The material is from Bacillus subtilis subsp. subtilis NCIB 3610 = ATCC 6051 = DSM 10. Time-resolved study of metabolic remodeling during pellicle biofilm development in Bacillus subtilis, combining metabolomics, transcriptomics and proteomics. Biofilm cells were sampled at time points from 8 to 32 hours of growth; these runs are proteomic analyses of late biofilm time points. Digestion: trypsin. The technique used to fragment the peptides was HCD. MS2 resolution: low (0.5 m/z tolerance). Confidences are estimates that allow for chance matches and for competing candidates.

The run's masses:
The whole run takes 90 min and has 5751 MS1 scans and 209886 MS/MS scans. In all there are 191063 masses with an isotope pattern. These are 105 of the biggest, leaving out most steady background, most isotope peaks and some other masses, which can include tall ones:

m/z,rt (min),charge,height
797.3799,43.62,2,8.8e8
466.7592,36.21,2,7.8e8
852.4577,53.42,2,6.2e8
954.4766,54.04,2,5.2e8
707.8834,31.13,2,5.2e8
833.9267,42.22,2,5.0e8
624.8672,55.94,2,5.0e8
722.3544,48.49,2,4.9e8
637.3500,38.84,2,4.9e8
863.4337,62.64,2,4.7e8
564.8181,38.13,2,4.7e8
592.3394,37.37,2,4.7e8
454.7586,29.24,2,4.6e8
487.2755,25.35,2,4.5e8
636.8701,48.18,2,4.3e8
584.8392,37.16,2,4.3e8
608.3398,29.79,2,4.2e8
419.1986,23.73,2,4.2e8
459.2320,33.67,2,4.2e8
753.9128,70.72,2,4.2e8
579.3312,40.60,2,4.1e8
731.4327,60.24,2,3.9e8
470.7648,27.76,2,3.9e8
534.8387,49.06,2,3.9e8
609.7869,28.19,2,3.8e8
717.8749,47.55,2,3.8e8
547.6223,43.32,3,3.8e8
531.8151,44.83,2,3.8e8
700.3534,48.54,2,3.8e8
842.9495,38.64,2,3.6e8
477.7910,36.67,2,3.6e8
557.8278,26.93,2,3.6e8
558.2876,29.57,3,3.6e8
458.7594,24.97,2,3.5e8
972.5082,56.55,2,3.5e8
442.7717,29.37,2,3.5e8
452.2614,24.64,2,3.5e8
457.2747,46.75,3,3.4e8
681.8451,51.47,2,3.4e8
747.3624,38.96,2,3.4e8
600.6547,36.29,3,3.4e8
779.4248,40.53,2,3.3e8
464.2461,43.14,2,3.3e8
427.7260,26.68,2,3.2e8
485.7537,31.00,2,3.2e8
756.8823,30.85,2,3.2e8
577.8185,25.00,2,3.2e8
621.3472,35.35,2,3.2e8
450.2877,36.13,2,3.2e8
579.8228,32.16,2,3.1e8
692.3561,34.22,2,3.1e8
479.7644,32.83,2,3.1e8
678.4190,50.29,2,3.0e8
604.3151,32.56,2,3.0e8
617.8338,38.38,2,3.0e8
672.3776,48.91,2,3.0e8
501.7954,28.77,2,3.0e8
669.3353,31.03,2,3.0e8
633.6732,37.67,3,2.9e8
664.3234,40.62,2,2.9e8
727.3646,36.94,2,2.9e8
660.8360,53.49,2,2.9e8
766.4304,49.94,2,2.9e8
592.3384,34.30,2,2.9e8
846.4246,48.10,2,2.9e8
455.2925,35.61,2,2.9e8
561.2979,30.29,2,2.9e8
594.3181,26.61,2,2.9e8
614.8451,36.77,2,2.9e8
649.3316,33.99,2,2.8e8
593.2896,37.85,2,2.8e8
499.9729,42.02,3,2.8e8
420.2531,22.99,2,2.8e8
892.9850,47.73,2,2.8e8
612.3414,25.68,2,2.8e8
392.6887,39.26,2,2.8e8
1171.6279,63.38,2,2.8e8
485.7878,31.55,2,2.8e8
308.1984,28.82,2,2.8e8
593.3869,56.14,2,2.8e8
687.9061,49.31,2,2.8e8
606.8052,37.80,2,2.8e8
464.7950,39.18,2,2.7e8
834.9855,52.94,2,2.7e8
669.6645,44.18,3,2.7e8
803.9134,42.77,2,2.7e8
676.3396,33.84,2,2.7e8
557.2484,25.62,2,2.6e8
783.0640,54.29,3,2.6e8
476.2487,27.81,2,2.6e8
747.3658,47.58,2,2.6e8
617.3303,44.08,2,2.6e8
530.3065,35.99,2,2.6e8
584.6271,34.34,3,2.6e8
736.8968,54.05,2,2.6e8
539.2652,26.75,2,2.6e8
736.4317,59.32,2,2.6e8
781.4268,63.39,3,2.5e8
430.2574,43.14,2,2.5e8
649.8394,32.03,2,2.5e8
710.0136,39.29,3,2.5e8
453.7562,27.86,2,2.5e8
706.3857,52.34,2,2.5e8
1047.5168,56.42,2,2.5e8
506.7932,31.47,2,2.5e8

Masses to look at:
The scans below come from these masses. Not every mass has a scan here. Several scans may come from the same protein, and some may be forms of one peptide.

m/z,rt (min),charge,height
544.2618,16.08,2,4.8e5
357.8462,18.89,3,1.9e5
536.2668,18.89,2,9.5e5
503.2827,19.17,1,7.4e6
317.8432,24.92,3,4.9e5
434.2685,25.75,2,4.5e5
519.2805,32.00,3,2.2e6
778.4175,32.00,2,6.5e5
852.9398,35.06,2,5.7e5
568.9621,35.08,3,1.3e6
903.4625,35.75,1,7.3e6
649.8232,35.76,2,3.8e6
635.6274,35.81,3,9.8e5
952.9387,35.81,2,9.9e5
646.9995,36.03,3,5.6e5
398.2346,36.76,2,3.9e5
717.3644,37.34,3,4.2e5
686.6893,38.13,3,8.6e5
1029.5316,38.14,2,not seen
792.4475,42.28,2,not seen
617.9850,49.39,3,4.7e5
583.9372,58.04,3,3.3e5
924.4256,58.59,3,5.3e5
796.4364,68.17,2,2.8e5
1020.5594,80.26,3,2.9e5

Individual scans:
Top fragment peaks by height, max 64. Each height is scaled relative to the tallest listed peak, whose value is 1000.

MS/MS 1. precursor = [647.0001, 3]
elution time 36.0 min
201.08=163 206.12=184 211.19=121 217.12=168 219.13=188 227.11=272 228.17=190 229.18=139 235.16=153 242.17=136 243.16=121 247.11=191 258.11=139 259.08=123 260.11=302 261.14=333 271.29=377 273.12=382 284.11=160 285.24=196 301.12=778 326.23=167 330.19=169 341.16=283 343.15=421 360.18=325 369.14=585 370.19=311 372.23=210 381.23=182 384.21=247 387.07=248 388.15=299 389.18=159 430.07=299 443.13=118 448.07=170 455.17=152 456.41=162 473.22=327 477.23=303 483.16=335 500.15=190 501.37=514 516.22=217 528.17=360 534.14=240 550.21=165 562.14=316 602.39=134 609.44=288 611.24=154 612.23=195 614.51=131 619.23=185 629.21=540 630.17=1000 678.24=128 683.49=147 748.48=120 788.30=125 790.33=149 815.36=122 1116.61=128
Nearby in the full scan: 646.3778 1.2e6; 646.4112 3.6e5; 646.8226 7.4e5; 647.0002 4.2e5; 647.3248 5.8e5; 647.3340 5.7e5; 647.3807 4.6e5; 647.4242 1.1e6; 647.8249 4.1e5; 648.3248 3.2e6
Top candidate: LPESFHINADHQVLYR
Confidence: 0.90
Competing matches: none close
From: DNA polymerase III subunit alpha (dnaE, O34623)
Identified fragments:
m/z 501.37: y8++
m/z 609.44: y15+++
m/z 534.14: y13+++
m/z 550.21: y4+
m/z 683.49: y11++
m/z 678.24: y5+
m/z 815.36: y6+
m/z 211.19: b2+

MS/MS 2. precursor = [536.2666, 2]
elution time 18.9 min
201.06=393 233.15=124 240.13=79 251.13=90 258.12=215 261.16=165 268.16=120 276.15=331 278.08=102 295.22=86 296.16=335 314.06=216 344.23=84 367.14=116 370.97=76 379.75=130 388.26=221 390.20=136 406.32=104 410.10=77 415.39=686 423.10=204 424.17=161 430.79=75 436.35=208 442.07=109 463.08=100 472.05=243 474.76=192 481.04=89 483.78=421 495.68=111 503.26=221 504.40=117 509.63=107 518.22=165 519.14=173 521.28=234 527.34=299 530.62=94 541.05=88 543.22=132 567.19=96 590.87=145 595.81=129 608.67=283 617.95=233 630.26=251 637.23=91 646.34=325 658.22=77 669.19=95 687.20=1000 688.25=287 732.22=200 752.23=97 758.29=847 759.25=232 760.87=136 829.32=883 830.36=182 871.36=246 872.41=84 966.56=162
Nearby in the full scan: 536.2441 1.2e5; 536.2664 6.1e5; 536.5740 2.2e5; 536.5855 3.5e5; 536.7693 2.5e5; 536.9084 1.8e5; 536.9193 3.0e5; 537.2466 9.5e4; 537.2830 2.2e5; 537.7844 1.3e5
Top candidate: EALAGSAGHMK
Confidence: 0.99
Competing matches: none close
From: Putative ribosomal RNA large subunit methyltransferase YwbD (ywbD, P39587)
Identified fragments:
m/z 687.20: y7+
m/z 758.29: y8+
m/z 201.06: b2+
m/z 296.16: b3-H2O+
m/z 527.34: prec-H2O++
m/z 688.25: y7+ isotope
m/z 630.26: y6+
m/z 871.36: y9+
m/z 472.05: y4+ or y10++
m/z 759.25: y8+ isotope
m/z 314.06: b3+
m/z 436.35: y9++
m/z 543.22: y5+
m/z 379.75: y8++
m/z 367.14: b4-H2O+
m/z 442.07: b5+
m/z 278.08: y2+
m/z 344.23: y7++
m/z 872.41: y9+ isotope

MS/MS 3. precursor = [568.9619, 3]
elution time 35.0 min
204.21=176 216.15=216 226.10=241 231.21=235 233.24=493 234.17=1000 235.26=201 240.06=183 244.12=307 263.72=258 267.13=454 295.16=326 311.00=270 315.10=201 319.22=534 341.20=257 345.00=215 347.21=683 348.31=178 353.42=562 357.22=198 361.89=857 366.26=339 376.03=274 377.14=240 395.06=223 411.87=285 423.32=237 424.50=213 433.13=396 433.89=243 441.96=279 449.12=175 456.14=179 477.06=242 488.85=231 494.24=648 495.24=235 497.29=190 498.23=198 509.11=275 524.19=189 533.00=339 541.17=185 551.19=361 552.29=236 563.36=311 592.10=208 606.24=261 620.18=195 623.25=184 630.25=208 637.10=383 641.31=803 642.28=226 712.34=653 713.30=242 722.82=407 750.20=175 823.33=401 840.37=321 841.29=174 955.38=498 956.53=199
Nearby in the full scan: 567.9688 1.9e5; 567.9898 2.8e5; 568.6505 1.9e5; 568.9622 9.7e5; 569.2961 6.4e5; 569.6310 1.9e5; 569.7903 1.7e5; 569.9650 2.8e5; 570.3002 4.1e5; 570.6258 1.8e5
Top candidate: NKHEQIDQAFFLSK
Confidence: 0.99
Competing matches: none close
From: Putative ribosomal RNA large subunit methyltransferase YwbD (ywbD, P39587)
Identified fragments:
m/z 234.17: y2+
m/z 641.31: y5+
m/z 347.21: y3+
m/z 712.34: y6+
m/z 494.24: y4+
m/z 319.22: b5++
m/z 955.38: y8+
m/z 433.13: b7++
m/z 637.10: b5+
m/z 533.00: b9++
m/z 840.37: y7+
m/z 509.11: b4+
m/z 606.24: b10++
m/z 713.30: y6+ isotope
m/z 226.10: b2-NH3+
m/z 495.24: y4+ isotope
m/z 642.28: y5+ isotope
m/z 956.53: y8+ isotope
m/z 620.18: b5-NH3+
m/z 497.29: b8++
m/z 623.25: y5-H2O+
m/z 841.29: y7+ isotope

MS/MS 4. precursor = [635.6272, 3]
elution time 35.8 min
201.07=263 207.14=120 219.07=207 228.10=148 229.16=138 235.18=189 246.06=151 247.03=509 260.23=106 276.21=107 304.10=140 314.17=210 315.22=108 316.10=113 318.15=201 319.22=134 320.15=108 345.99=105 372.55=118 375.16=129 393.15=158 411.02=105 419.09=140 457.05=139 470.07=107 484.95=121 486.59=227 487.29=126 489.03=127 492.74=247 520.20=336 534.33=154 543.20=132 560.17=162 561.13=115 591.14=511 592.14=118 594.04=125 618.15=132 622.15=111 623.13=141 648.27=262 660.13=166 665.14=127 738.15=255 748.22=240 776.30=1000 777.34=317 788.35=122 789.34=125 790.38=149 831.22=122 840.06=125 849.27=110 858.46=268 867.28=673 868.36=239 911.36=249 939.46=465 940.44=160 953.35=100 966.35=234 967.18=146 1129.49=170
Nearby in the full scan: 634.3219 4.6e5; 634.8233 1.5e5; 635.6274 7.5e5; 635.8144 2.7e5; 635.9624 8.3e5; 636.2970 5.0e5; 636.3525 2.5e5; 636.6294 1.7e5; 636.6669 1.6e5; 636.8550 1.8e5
Top candidate: RFDTAGQYVEDDDFVK
Confidence: 0.99
Competing matches: none close
From: Putative ribosomal RNA large subunit methyltransferase YwbD (ywbD, P39587)
Identified fragments:
m/z 776.30: b7+
m/z 867.28: y7+
m/z 591.14: b5+
m/z 939.46: b8+
m/z 520.20: b4+
m/z 777.34: b7+ isotope
m/z 648.27: b6+
m/z 738.15: y6+
m/z 868.36: y7+ isotope
m/z 966.35: y8+
m/z 1129.49: y9+
m/z 940.44: b8+ isotope
m/z 393.15: y3+
m/z 246.06: y2+
m/z 228.10: y2-H2O+
m/z 967.18: y8+ isotope
m/z 623.13: y5+
m/z 419.09: b3+
m/z 304.10: b2+
m/z 375.16: y3-H2O+
m/z 592.14: b5+ isotope
m/z 849.27: y7-H2O+
m/z 470.07: b8++
m/z 276.21: a2+

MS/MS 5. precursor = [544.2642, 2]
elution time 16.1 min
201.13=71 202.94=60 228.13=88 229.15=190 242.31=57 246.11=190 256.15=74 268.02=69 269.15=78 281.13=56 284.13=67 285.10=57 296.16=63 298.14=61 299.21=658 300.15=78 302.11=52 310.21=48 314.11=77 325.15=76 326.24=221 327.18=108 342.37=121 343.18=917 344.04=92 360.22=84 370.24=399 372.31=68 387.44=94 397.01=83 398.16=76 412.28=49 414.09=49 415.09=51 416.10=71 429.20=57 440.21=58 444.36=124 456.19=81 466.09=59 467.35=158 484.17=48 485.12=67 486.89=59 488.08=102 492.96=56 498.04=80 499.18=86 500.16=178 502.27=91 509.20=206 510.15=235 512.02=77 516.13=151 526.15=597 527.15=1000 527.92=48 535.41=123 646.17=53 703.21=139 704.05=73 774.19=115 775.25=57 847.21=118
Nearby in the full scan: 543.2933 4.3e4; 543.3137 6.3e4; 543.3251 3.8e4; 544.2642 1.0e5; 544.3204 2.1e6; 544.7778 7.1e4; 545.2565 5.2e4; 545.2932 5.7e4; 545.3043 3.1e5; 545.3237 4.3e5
Against scan 2, the neutral mass is about 16.00 Da heavier. The peaks in common include scan 2's b2+ and b3+. Shifted by that mass, divided by the ion's charge: that scan's y6+ to 646.17, y7+ to 703.21, y8+ to 774.19, y9++ to 444.36.
Top candidate: EALAGSAGHM(ox)K
Confidence: 0.95
Competing matches: none close
From: Putative ribosomal RNA large subunit methyltransferase YwbD (ywbD, P39587)
Identified fragments:
m/z 343.18: y7-H2O++
m/z 703.21: y7+
m/z 444.36: y9++
m/z 535.41: prec-H2O++
m/z 774.19: y8+
m/z 488.08: y4+
m/z 314.11: b3+
m/z 704.05: y7+ isotope
m/z 201.13: b2+
m/z 296.16: b3-H2O+
m/z 775.25: y8+ isotope
m/z 646.17: y6+

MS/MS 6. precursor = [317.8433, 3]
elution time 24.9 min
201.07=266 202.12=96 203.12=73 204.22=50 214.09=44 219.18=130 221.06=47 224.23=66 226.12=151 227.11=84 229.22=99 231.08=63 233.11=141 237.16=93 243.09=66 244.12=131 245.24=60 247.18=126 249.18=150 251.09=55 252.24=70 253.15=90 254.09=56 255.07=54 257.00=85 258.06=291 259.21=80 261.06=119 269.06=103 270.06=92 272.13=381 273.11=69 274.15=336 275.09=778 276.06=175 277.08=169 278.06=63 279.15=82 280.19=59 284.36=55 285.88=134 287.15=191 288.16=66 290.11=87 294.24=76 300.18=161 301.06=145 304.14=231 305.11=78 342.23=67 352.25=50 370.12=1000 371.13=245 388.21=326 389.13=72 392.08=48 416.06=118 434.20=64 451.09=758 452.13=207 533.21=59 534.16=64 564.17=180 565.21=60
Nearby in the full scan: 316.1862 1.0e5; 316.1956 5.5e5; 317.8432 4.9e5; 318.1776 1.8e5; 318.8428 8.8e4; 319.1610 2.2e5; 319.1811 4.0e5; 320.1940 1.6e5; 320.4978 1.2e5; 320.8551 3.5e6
Top candidate: HHLLFER
Confidence: 0.80
Competing matches: none close
From: DNA polymerase III subunit alpha (dnaE, O34623), if the peptide is right
Identified fragments:
m/z 370.12: b3-H2O+
m/z 275.09: b2+
m/z 451.09: y3+
m/z 272.13: y6+++
m/z 388.21: b3+
m/z 371.13: b3-H2O+ isotope
m/z 304.14: y2+
m/z 452.13: y3+ isotope
m/z 287.15: y2-NH3+
m/z 434.20: y3-NH3+
m/z 251.09: b4++

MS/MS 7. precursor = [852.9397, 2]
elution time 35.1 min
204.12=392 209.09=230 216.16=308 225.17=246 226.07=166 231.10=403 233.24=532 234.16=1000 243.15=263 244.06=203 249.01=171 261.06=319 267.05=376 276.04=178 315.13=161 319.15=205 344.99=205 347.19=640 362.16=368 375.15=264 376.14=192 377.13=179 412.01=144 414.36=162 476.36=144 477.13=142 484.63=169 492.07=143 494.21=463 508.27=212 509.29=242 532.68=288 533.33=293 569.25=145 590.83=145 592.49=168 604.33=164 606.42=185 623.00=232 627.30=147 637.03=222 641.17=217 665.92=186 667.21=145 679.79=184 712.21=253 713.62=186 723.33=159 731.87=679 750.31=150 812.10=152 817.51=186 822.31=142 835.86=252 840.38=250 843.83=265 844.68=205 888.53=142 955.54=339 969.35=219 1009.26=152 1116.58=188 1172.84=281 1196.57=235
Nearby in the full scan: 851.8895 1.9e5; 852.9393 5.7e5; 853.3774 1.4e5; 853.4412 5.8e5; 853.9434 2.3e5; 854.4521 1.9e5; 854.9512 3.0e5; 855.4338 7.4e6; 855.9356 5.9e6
The same neutral mass as scan 3, at another charge and at about the same time. The peaks in common include that scan's b4+, y2+, y3+, y4+, y5+, y6+, y7+ and y8+.
Top candidate: NKHEQIDQAFFLSK
Confidence: 0.99
Competing matches: none close
From: Putative ribosomal RNA large subunit methyltransferase YwbD (ywbD, P39587)
Identified fragments:
m/z 234.16: y2+
m/z 731.87: y12++
m/z 347.19: y3+
m/z 494.21: y4+
m/z 362.16: b3-H2O+
m/z 955.54: y8+
m/z 843.83: prec-H2O++
m/z 243.15: b2+
m/z 712.21: y6+
m/z 840.38: y7+
m/z 225.17: b2-H2O+
m/z 509.29: b4+
m/z 1196.57: y10+
m/z 641.17: y5+
m/z 750.31: b6+
m/z 492.07: b4-NH3+

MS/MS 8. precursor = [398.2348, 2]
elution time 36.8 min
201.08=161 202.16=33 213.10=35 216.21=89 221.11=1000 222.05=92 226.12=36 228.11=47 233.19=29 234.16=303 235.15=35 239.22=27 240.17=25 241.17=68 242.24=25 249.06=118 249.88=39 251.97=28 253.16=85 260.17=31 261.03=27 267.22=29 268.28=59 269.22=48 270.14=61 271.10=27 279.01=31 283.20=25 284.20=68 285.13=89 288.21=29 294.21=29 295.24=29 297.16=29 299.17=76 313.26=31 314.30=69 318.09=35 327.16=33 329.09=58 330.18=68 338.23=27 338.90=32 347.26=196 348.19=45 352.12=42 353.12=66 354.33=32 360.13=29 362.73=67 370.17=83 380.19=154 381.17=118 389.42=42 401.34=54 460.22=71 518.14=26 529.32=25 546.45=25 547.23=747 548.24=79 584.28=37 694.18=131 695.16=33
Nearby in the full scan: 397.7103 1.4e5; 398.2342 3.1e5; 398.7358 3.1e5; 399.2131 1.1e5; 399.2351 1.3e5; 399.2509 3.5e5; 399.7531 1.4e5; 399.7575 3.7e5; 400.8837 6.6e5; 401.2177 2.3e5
Top candidate: TFSLLSK
Confidence: 0.99
Competing matches: none close
From: DNA polymerase III subunit alpha (dnaE, O34623)
Identified fragments:
m/z 221.11: a2+
m/z 547.23: y5+
m/z 234.16: y2+
m/z 347.26: y3+
m/z 694.18: y6+
m/z 249.06: b2+
m/z 216.21: y2-H2O+
m/z 548.24: y5+ isotope
m/z 460.22: y4+
m/z 318.09: b3-H2O+
m/z 695.16: y6+ isotope

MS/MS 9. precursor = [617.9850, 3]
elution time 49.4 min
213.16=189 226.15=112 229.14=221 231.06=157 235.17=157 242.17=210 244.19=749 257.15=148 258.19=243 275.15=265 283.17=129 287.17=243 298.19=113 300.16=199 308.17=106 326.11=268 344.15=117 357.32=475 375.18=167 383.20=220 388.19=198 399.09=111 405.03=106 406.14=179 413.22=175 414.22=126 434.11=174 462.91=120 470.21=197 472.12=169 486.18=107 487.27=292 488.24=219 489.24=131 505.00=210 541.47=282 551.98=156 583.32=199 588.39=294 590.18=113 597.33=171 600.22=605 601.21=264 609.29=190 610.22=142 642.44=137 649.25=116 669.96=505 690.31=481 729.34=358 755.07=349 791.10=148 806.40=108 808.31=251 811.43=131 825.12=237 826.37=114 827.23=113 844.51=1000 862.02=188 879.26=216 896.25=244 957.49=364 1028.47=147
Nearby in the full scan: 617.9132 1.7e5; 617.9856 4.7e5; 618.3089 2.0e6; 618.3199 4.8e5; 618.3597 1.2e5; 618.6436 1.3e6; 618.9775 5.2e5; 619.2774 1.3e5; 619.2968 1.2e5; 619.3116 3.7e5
Top candidate: ETLGIYFSNHPLSAFR
Confidence: 0.99
Competing matches: none close
From: DNA polymerase III subunit alpha (dnaE, O34623)
Identified fragments:
m/z 669.96: y11++
m/z 690.31: y6+
m/z 755.07: y13++
m/z 588.39: y10++
m/z 326.11: b3-H2O+
m/z 383.20: b4-H2O+
m/z 213.16: b2-H2O+
m/z 862.02: y15++
m/z 375.18: y3-H2O+
m/z 231.06: b2+
m/z 1028.47: y9+
m/z 811.43: y14++
m/z 344.15: b3+
m/z 806.40: b7-H2O+

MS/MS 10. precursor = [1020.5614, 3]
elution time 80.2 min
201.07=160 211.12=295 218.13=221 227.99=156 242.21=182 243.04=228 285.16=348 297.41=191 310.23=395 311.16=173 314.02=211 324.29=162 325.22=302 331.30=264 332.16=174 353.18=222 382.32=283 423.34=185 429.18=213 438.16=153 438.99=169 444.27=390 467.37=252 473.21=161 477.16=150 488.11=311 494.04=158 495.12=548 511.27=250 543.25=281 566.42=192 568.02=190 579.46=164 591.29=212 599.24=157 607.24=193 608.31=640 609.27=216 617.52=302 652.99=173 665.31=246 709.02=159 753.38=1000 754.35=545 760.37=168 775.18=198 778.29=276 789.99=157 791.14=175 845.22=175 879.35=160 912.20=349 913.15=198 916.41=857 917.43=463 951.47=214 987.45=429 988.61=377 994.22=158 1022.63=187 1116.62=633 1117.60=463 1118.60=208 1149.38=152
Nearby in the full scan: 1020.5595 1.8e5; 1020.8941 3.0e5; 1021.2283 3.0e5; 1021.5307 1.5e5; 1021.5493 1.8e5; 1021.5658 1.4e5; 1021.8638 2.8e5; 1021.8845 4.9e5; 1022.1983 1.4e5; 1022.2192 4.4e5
Top candidate: GINPIIGLTASVFTDDSELEAYPLVLLAK
Confidence: 0.99
Competing matches: none close
From: DNA polymerase III subunit alpha (dnaE, O34623)
Identified fragments:
m/z 753.38: y7+
m/z 916.41: y8+
m/z 608.31: b6+
m/z 1116.62: y10+
m/z 495.12: b5+
m/z 754.35: y7+ isotope
m/z 917.43: y8+ isotope
m/z 1117.60: y10+ isotope
m/z 987.45: y9+
m/z 444.27: y4+
m/z 285.16: b3+
m/z 382.32: b4+
m/z 543.25: y5+
m/z 778.29: b8+
m/z 331.30: y3+
m/z 665.31: b7+
m/z 218.13: y2+
m/z 609.27: b6+ isotope
m/z 591.29: b6-NH3+
m/z 760.37: b8-H2O+
m/z 879.35: b9+
m/z 201.07: y2-NH3+
m/z 477.16: b5-H2O+

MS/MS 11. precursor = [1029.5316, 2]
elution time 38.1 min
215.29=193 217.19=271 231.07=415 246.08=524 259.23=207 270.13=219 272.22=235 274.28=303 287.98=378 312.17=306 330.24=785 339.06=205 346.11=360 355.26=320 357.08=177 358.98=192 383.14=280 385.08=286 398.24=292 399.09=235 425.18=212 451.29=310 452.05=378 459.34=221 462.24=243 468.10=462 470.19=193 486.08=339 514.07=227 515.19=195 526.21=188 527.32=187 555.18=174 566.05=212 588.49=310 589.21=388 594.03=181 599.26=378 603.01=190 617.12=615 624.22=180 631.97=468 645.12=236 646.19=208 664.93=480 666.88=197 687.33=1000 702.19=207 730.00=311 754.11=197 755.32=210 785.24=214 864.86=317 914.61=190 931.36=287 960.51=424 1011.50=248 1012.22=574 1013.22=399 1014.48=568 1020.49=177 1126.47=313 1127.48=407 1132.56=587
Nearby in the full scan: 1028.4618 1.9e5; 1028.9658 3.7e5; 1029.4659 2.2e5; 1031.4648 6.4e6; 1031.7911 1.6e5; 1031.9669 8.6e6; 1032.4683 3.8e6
Top candidate: LSEETGIPVTATGDVHYIR
Confidence: 0.99
Competing matches: none close
From: DNA polymerase III subunit alpha (dnaE, O34623)
Identified fragments:
m/z 687.33: y5+
m/z 330.24: b3+
m/z 617.12: b6+
m/z 1132.56: y10+
m/z 664.93: y12++
m/z 960.51: y8+
m/z 599.26: b6-H2O+
m/z 287.98: y2+
m/z 864.86: y16++
m/z 451.29: y3+
m/z 588.49: y4+
m/z 312.17: b3-H2O+
m/z 459.34: b4+
m/z 270.13: y2-H2O+
m/z 702.19: a7+
m/z 1020.49: prec-H2O++

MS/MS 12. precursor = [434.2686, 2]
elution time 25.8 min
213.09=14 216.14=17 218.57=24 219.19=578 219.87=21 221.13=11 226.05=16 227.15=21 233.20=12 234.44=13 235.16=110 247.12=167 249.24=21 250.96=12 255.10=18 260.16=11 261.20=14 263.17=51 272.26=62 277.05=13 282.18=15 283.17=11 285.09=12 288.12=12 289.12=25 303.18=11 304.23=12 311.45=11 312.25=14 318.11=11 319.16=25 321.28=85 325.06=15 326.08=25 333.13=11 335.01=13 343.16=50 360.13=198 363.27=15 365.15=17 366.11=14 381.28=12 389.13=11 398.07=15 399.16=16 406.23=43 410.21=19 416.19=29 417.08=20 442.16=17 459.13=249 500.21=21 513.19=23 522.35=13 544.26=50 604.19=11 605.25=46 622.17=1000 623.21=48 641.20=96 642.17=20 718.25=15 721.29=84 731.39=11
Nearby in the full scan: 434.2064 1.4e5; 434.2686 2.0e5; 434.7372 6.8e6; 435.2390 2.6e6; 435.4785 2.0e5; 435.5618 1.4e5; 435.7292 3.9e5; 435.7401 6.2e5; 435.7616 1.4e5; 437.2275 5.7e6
Top candidate: ILPPSVNK
Confidence: 0.90
Competing matches: none close
From: DNA polymerase III subunit alpha (dnaE, O34623)
Identified fragments:
m/z 360.13: y3+
m/z 641.20: y6+
m/z 321.28: y6++
m/z 721.29: b7+
m/z 343.16: y3-NH3+
m/z 544.26: y5+
m/z 227.15: b2+
m/z 642.17: y6+ isotope

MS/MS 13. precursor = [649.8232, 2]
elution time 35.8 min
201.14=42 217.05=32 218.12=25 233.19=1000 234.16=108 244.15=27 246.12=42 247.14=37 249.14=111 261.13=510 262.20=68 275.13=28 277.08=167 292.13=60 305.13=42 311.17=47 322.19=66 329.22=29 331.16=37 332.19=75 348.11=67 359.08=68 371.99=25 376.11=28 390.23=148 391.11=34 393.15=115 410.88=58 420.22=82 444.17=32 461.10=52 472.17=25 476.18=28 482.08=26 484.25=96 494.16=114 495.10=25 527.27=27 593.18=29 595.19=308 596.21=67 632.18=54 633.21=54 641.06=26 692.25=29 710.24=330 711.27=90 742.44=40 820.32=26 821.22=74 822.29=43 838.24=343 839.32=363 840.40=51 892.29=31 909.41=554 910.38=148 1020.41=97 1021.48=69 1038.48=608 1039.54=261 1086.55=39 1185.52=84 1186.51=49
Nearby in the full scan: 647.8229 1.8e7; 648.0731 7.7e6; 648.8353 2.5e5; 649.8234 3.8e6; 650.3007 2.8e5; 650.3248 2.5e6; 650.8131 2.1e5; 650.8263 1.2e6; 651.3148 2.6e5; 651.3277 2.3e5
Top candidate: LFEAQDTTAFR
Confidence: 0.99
Competing matches: none close
From: Putative ribosomal RNA large subunit methyltransferase YwbD (ywbD, P39587)
Identified fragments:
m/z 233.19: a2+
m/z 1038.48: y9+
m/z 909.41: y8+
m/z 261.13: b2+
m/z 838.24: y7+
m/z 710.24: y6+
m/z 595.19: y5+
m/z 1039.54: y9+ isotope
m/z 390.23: b3+
m/z 910.38: y8+ isotope
m/z 393.15: y3+
m/z 494.16: y4+
m/z 1020.41: y9-H2O+
m/z 711.27: y6+ isotope
m/z 1185.52: y10+
m/z 596.21: y5+ isotope
m/z 322.19: y2+
m/z 461.10: b4+
m/z 1186.51: y10+ isotope
m/z 305.13: y2-NH3+
m/z 391.11: b3+ isotope
m/z 892.29: y8-NH3+
m/z 692.25: y6-H2O+
m/z 376.11: y3-NH3+
m/z 476.18: y4-H2O+
m/z 820.32: y7-H2O+
m/z 495.10: y4+ isotope

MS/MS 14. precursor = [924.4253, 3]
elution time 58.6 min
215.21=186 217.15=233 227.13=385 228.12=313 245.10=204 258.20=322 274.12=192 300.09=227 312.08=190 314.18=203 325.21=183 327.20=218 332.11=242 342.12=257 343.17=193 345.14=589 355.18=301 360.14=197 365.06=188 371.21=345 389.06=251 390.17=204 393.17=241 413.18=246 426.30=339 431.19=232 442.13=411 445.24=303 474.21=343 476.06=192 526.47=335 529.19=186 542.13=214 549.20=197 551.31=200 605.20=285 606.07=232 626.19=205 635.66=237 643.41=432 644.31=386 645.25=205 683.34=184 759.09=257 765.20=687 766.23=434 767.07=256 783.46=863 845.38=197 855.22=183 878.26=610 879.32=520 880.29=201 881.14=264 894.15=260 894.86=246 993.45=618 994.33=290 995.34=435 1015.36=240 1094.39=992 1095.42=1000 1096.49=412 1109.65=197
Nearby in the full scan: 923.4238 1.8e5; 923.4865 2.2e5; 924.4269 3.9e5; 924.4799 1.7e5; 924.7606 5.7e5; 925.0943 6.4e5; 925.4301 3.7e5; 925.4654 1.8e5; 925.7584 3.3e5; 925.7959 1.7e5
Top candidate: LPSFPTPDGTSADDYLTDIC(cam)MEGLR
Confidence: 0.99
Competing matches: none close
From: DNA polymerase III subunit alpha (dnaE, O34623)
Identified fragments:
m/z 1094.39: y9+
m/z 765.20: y6+
m/z 993.45: y8+
m/z 878.26: y7+
m/z 345.14: y3+
m/z 766.23: y6+ isotope
m/z 643.41: b6+
m/z 474.21: y4+
m/z 445.24: b4+
m/z 994.33: y8+ isotope
m/z 605.20: y5+
m/z 327.20: y3-H2O+
m/z 542.13: b5+
m/z 855.22: b8+

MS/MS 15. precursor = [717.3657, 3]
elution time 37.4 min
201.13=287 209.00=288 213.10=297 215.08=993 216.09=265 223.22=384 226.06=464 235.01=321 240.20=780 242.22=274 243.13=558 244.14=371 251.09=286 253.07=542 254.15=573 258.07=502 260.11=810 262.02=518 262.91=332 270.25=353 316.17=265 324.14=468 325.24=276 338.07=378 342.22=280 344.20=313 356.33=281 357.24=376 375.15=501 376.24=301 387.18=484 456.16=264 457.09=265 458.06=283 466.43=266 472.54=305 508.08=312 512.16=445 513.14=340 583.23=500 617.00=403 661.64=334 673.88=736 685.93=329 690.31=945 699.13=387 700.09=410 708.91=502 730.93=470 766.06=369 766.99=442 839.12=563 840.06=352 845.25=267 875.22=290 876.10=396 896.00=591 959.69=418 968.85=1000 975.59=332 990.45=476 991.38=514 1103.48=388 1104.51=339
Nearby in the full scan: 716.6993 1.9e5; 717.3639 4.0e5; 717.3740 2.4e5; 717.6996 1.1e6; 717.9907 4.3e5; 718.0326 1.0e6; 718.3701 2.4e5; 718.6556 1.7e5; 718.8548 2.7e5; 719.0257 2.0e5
Top candidate: TIEQFSVNKLDYEAHDIK
Confidence: 0.99
Competing matches: none close
From: Putative ribosomal RNA large subunit methyltransferase YwbD (ywbD, P39587)
Identified fragments:
m/z 968.85: y16++
m/z 215.08: b2+
m/z 260.11: y2+
m/z 375.15: y3+
m/z 583.23: y5+
m/z 990.45: y8+
m/z 512.16: y4+
m/z 1103.48: y9+
m/z 1104.51: y9+ isotope
m/z 344.20: b3+
m/z 875.22: y7+
m/z 316.17: a3+

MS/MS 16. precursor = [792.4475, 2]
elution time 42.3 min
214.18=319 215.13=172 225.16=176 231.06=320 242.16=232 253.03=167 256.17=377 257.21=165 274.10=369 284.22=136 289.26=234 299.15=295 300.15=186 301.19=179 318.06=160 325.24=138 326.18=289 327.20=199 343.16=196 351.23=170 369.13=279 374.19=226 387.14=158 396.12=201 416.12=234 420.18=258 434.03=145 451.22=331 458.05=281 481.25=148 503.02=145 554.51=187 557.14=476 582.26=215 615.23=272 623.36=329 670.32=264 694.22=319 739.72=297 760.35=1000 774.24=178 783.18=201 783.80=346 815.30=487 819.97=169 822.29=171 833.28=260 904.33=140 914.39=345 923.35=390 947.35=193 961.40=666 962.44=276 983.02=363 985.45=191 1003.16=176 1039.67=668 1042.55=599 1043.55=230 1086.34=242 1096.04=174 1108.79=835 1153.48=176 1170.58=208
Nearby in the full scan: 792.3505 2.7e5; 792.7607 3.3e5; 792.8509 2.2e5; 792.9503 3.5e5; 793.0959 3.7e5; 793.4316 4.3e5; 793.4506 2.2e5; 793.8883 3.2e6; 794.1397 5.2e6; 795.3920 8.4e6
Top candidate: QLTAQGAVSILQAQR
Confidence: 0.99
Competing matches: none close
From: DNA polymerase III subunit alpha (dnaE, O34623)
Identified fragments:
m/z 1042.55: y10+
m/z 815.30: y7+
m/z 914.39: y8+
m/z 214.18: a2+
m/z 326.18: b3-NH3+
m/z 615.23: y5+
m/z 670.32: b7+
m/z 242.16: b2+
m/z 1043.55: y10+ isotope
m/z 374.19: y3+
m/z 582.26: b6-NH3+
m/z 1170.58: y11+
m/z 396.12: b4-H2O+
m/z 783.18: prec-H2O++
m/z 343.16: b3+
m/z 985.45: y9+
m/z 1153.48: y11-NH3+

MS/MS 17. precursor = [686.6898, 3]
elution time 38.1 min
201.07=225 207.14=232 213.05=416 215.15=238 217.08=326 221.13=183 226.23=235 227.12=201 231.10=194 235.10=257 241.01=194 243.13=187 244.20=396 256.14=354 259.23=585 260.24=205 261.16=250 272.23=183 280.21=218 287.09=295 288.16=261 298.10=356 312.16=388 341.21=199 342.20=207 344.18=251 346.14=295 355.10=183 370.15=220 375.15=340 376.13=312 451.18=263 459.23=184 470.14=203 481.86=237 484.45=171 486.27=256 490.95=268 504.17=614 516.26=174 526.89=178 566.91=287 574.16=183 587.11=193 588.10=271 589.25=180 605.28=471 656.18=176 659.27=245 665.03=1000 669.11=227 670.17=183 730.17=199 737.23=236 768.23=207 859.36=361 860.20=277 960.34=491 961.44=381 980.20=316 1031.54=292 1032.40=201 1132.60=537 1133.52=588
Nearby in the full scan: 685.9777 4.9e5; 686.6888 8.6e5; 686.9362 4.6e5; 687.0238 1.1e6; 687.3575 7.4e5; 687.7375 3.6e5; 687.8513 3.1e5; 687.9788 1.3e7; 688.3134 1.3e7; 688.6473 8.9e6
The same neutral mass as scan 11, in a different charge state and at about the same time. Recurring here: scan 11's b4+, y3+, y4+, y8+, y10+ and y12++.
Top candidate: LSEETGIPVTATGDVHYIR
Confidence: 0.99
Competing matches: none close
From: DNA polymerase III subunit alpha (dnaE, O34623)
Identified fragments:
m/z 665.03: y12++
m/z 1132.60: y10+
m/z 960.34: y8+
m/z 312.16: b3-H2O+
m/z 961.44: y8+ isotope
m/z 859.36: y7+
m/z 1031.54: y9+
m/z 566.91: y10++
m/z 588.10: y4+
m/z 451.18: y3+
m/z 344.18: y5++
m/z 226.23: y3++
m/z 201.07: b2+
m/z 1032.40: y9+ isotope
m/z 730.17: b7+
m/z 459.23: b4+
m/z 516.26: y9++

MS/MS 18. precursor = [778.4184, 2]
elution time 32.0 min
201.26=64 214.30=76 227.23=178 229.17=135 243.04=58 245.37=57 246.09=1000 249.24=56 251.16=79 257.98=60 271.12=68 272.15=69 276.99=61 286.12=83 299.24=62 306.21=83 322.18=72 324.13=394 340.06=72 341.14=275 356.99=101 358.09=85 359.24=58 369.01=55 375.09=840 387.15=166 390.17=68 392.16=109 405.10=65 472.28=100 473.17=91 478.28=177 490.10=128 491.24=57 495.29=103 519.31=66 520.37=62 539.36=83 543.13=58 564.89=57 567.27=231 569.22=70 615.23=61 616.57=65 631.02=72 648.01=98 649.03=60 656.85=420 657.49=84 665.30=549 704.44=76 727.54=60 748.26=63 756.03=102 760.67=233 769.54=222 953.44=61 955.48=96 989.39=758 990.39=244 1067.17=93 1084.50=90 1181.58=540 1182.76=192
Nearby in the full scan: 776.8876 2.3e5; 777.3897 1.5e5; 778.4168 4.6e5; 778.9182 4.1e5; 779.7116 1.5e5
Top candidate: LIPSRPGMTLDEAR
Confidence: 0.99
Competing matches: none close
From: DNA polymerase III subunit alpha (dnaE, O34623)
Identified fragments:
m/z 246.09: y2+
m/z 375.09: y3+
m/z 989.39: y9+
m/z 665.30: y12++
m/z 1181.58: b11+
m/z 324.13: b3+
m/z 990.39: y9+ isotope
m/z 567.27: b5+
m/z 769.54: prec-H2O++
m/z 1182.76: b11+ isotope
m/z 227.23: b2+
m/z 490.10: y4+
m/z 495.29: y9++
m/z 306.21: b3-H2O+
m/z 539.36: a5+
m/z 953.44: b9+
m/z 491.24: y4+ isotope

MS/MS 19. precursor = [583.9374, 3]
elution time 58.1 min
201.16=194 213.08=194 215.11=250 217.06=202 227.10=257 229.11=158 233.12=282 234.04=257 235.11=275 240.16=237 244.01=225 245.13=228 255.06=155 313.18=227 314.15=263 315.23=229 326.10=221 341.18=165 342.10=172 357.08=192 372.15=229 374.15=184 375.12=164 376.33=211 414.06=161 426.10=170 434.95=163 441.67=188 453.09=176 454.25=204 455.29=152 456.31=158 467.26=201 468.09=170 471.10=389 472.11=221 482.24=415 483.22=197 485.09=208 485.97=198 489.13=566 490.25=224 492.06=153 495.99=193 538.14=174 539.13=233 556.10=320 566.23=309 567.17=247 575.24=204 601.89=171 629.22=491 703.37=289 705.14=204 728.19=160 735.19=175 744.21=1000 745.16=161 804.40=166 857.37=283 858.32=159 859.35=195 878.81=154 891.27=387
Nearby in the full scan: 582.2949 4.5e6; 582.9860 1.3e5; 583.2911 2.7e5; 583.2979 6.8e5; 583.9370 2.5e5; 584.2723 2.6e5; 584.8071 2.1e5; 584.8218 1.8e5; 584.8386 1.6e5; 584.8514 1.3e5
Top candidate: EKPFEDLFDFC(cam)FR
Confidence: 0.90
Competing matches: none close
From: DNA polymerase III subunit alpha (dnaE, O34623)
Identified fragments:
m/z 744.21: y5+
m/z 629.22: y4+
m/z 482.24: y3+
m/z 891.27: y6+
m/z 859.35: b7+
m/z 745.16: y5+ isotope

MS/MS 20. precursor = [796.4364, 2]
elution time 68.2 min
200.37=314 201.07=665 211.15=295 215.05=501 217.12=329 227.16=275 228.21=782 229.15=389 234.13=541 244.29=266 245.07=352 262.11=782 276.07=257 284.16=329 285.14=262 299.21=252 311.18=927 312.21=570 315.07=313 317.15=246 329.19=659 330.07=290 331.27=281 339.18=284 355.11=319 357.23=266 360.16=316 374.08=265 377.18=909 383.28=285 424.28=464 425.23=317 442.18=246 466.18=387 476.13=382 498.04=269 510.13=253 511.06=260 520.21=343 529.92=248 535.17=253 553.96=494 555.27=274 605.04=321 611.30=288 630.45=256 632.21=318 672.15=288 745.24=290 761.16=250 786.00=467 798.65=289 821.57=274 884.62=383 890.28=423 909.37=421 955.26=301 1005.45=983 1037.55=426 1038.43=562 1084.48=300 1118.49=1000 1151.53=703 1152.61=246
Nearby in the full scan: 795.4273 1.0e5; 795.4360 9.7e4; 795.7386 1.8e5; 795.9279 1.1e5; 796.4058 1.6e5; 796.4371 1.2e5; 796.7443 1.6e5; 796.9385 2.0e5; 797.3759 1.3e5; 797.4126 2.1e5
Top candidate: NLTLIESITSMIEK
Confidence: 0.99
Competing matches: none close
From: DNA polymerase III subunit alpha (dnaE, O34623)
Identified fragments:
m/z 311.18: b3-H2O+
m/z 228.21: b2+
m/z 329.19: b3+
m/z 424.28: b4-H2O+
m/z 1037.55: y9+
m/z 884.62: b8+
m/z 520.21: y4+
m/z 211.15: b2-NH3+
m/z 555.27: b5+
m/z 821.57: y7+
m/z 276.07: y2+
m/z 442.18: b4+

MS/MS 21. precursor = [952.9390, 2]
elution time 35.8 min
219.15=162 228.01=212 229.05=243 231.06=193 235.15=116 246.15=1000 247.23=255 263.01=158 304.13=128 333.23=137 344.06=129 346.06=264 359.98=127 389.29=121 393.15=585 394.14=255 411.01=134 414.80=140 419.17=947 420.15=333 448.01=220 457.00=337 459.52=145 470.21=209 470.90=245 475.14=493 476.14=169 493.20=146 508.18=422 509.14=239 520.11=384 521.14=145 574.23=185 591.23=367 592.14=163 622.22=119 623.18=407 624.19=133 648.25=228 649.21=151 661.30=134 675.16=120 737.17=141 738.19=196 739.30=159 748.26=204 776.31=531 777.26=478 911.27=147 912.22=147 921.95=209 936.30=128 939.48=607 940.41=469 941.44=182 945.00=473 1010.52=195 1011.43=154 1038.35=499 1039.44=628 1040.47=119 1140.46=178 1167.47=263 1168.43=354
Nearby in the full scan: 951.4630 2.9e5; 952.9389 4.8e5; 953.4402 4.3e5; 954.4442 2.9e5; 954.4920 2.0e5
The same neutral mass as scan 4, in a different charge state and at about the same time. The peaks in common include that scan's b5+, b6+, b7+, b8+, y2+, y3+, y5+ and y6+.
Top candidate: RFDTAGQYVEDDDFVK
Confidence: 0.99
Competing matches: none close
From: Putative ribosomal RNA large subunit methyltransferase YwbD (ywbD, P39587)
Identified fragments:
m/z 246.15: y2+
m/z 419.17: b3+
m/z 939.48: b8+
m/z 393.15: y3+
m/z 776.31: b7+
m/z 1038.35: b9+
m/z 508.18: y4+
m/z 623.18: y5+
m/z 520.11: b4+
m/z 591.23: b5+
m/z 420.15: b3+ isotope
m/z 1167.47: b10+
m/z 229.05: y2-NH3+
m/z 648.25: b6+
m/z 228.01: y2-H2O+
m/z 738.19: y6+
m/z 574.23: b5-NH3+
m/z 592.14: b5+ isotope
m/z 521.14: b4+ isotope
m/z 624.19: y5+ isotope
m/z 304.13: b2+

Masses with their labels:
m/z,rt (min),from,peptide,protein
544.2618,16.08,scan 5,EALAGSAGHM(ox)K,ywbD
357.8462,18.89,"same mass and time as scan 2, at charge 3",EALAGSAGHMK,ywbD
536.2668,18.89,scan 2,EALAGSAGHMK,ywbD
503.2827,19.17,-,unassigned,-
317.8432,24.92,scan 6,HHLLFER (uncertain),"dnaE, if the peptide is right"
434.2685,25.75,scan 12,ILPPSVNK,dnaE
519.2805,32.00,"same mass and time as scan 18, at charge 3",LIPSRPGMTLDEAR,dnaE
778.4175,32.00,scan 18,LIPSRPGMTLDEAR,dnaE
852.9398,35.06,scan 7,NKHEQIDQAFFLSK,ywbD
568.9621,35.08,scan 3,NKHEQIDQAFFLSK,ywbD
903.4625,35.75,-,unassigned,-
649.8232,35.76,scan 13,LFEAQDTTAFR,ywbD
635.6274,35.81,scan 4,RFDTAGQYVEDDDFVK,ywbD
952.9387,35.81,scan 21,RFDTAGQYVEDDDFVK,ywbD
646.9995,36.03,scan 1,LPESFHINADHQVLYR,dnaE
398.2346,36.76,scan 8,TFSLLSK,dnaE
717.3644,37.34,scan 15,TIEQFSVNKLDYEAHDIK,ywbD
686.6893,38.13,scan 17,LSEETGIPVTATGDVHYIR,dnaE
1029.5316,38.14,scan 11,LSEETGIPVTATGDVHYIR,dnaE
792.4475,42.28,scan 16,QLTAQGAVSILQAQR,dnaE
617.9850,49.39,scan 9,ETLGIYFSNHPLSAFR,dnaE
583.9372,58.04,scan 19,EKPFEDLFDFC(cam)FR,dnaE
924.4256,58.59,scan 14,LPSFPTPDGTSADDYLTDIC(cam)MEGLR,dnaE
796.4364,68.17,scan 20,NLTLIESITSMIEK,dnaE
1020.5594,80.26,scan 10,GINPIIGLTASVFTDDSELEAYPLVLLAK,dnaE

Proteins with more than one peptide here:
- Scans 1, 8, 9, 10, 11, 12, 14, 16, 17, 18, 19 and 20: 11 peptides of DNA polymerase III subunit alpha (dnaE, O34623). These scans cover residues 58-86, 180-198, 268-292, 443-456, 541-554, 572-578, 780-787, 823-835, 917-932, 934-948 and 1085-1100 of its 1115 residues. Scan 6 may belong here too.
- Scans 2, 3, 4, 5, 7, 13, 15 and 21: 5 peptides of Putative ribosomal RNA large subunit methyltransferase YwbD (ywbD, P39587). These scans cover residues 24-34, 69-82, 93-103, 159-174 and 259-276 of its 396 residues.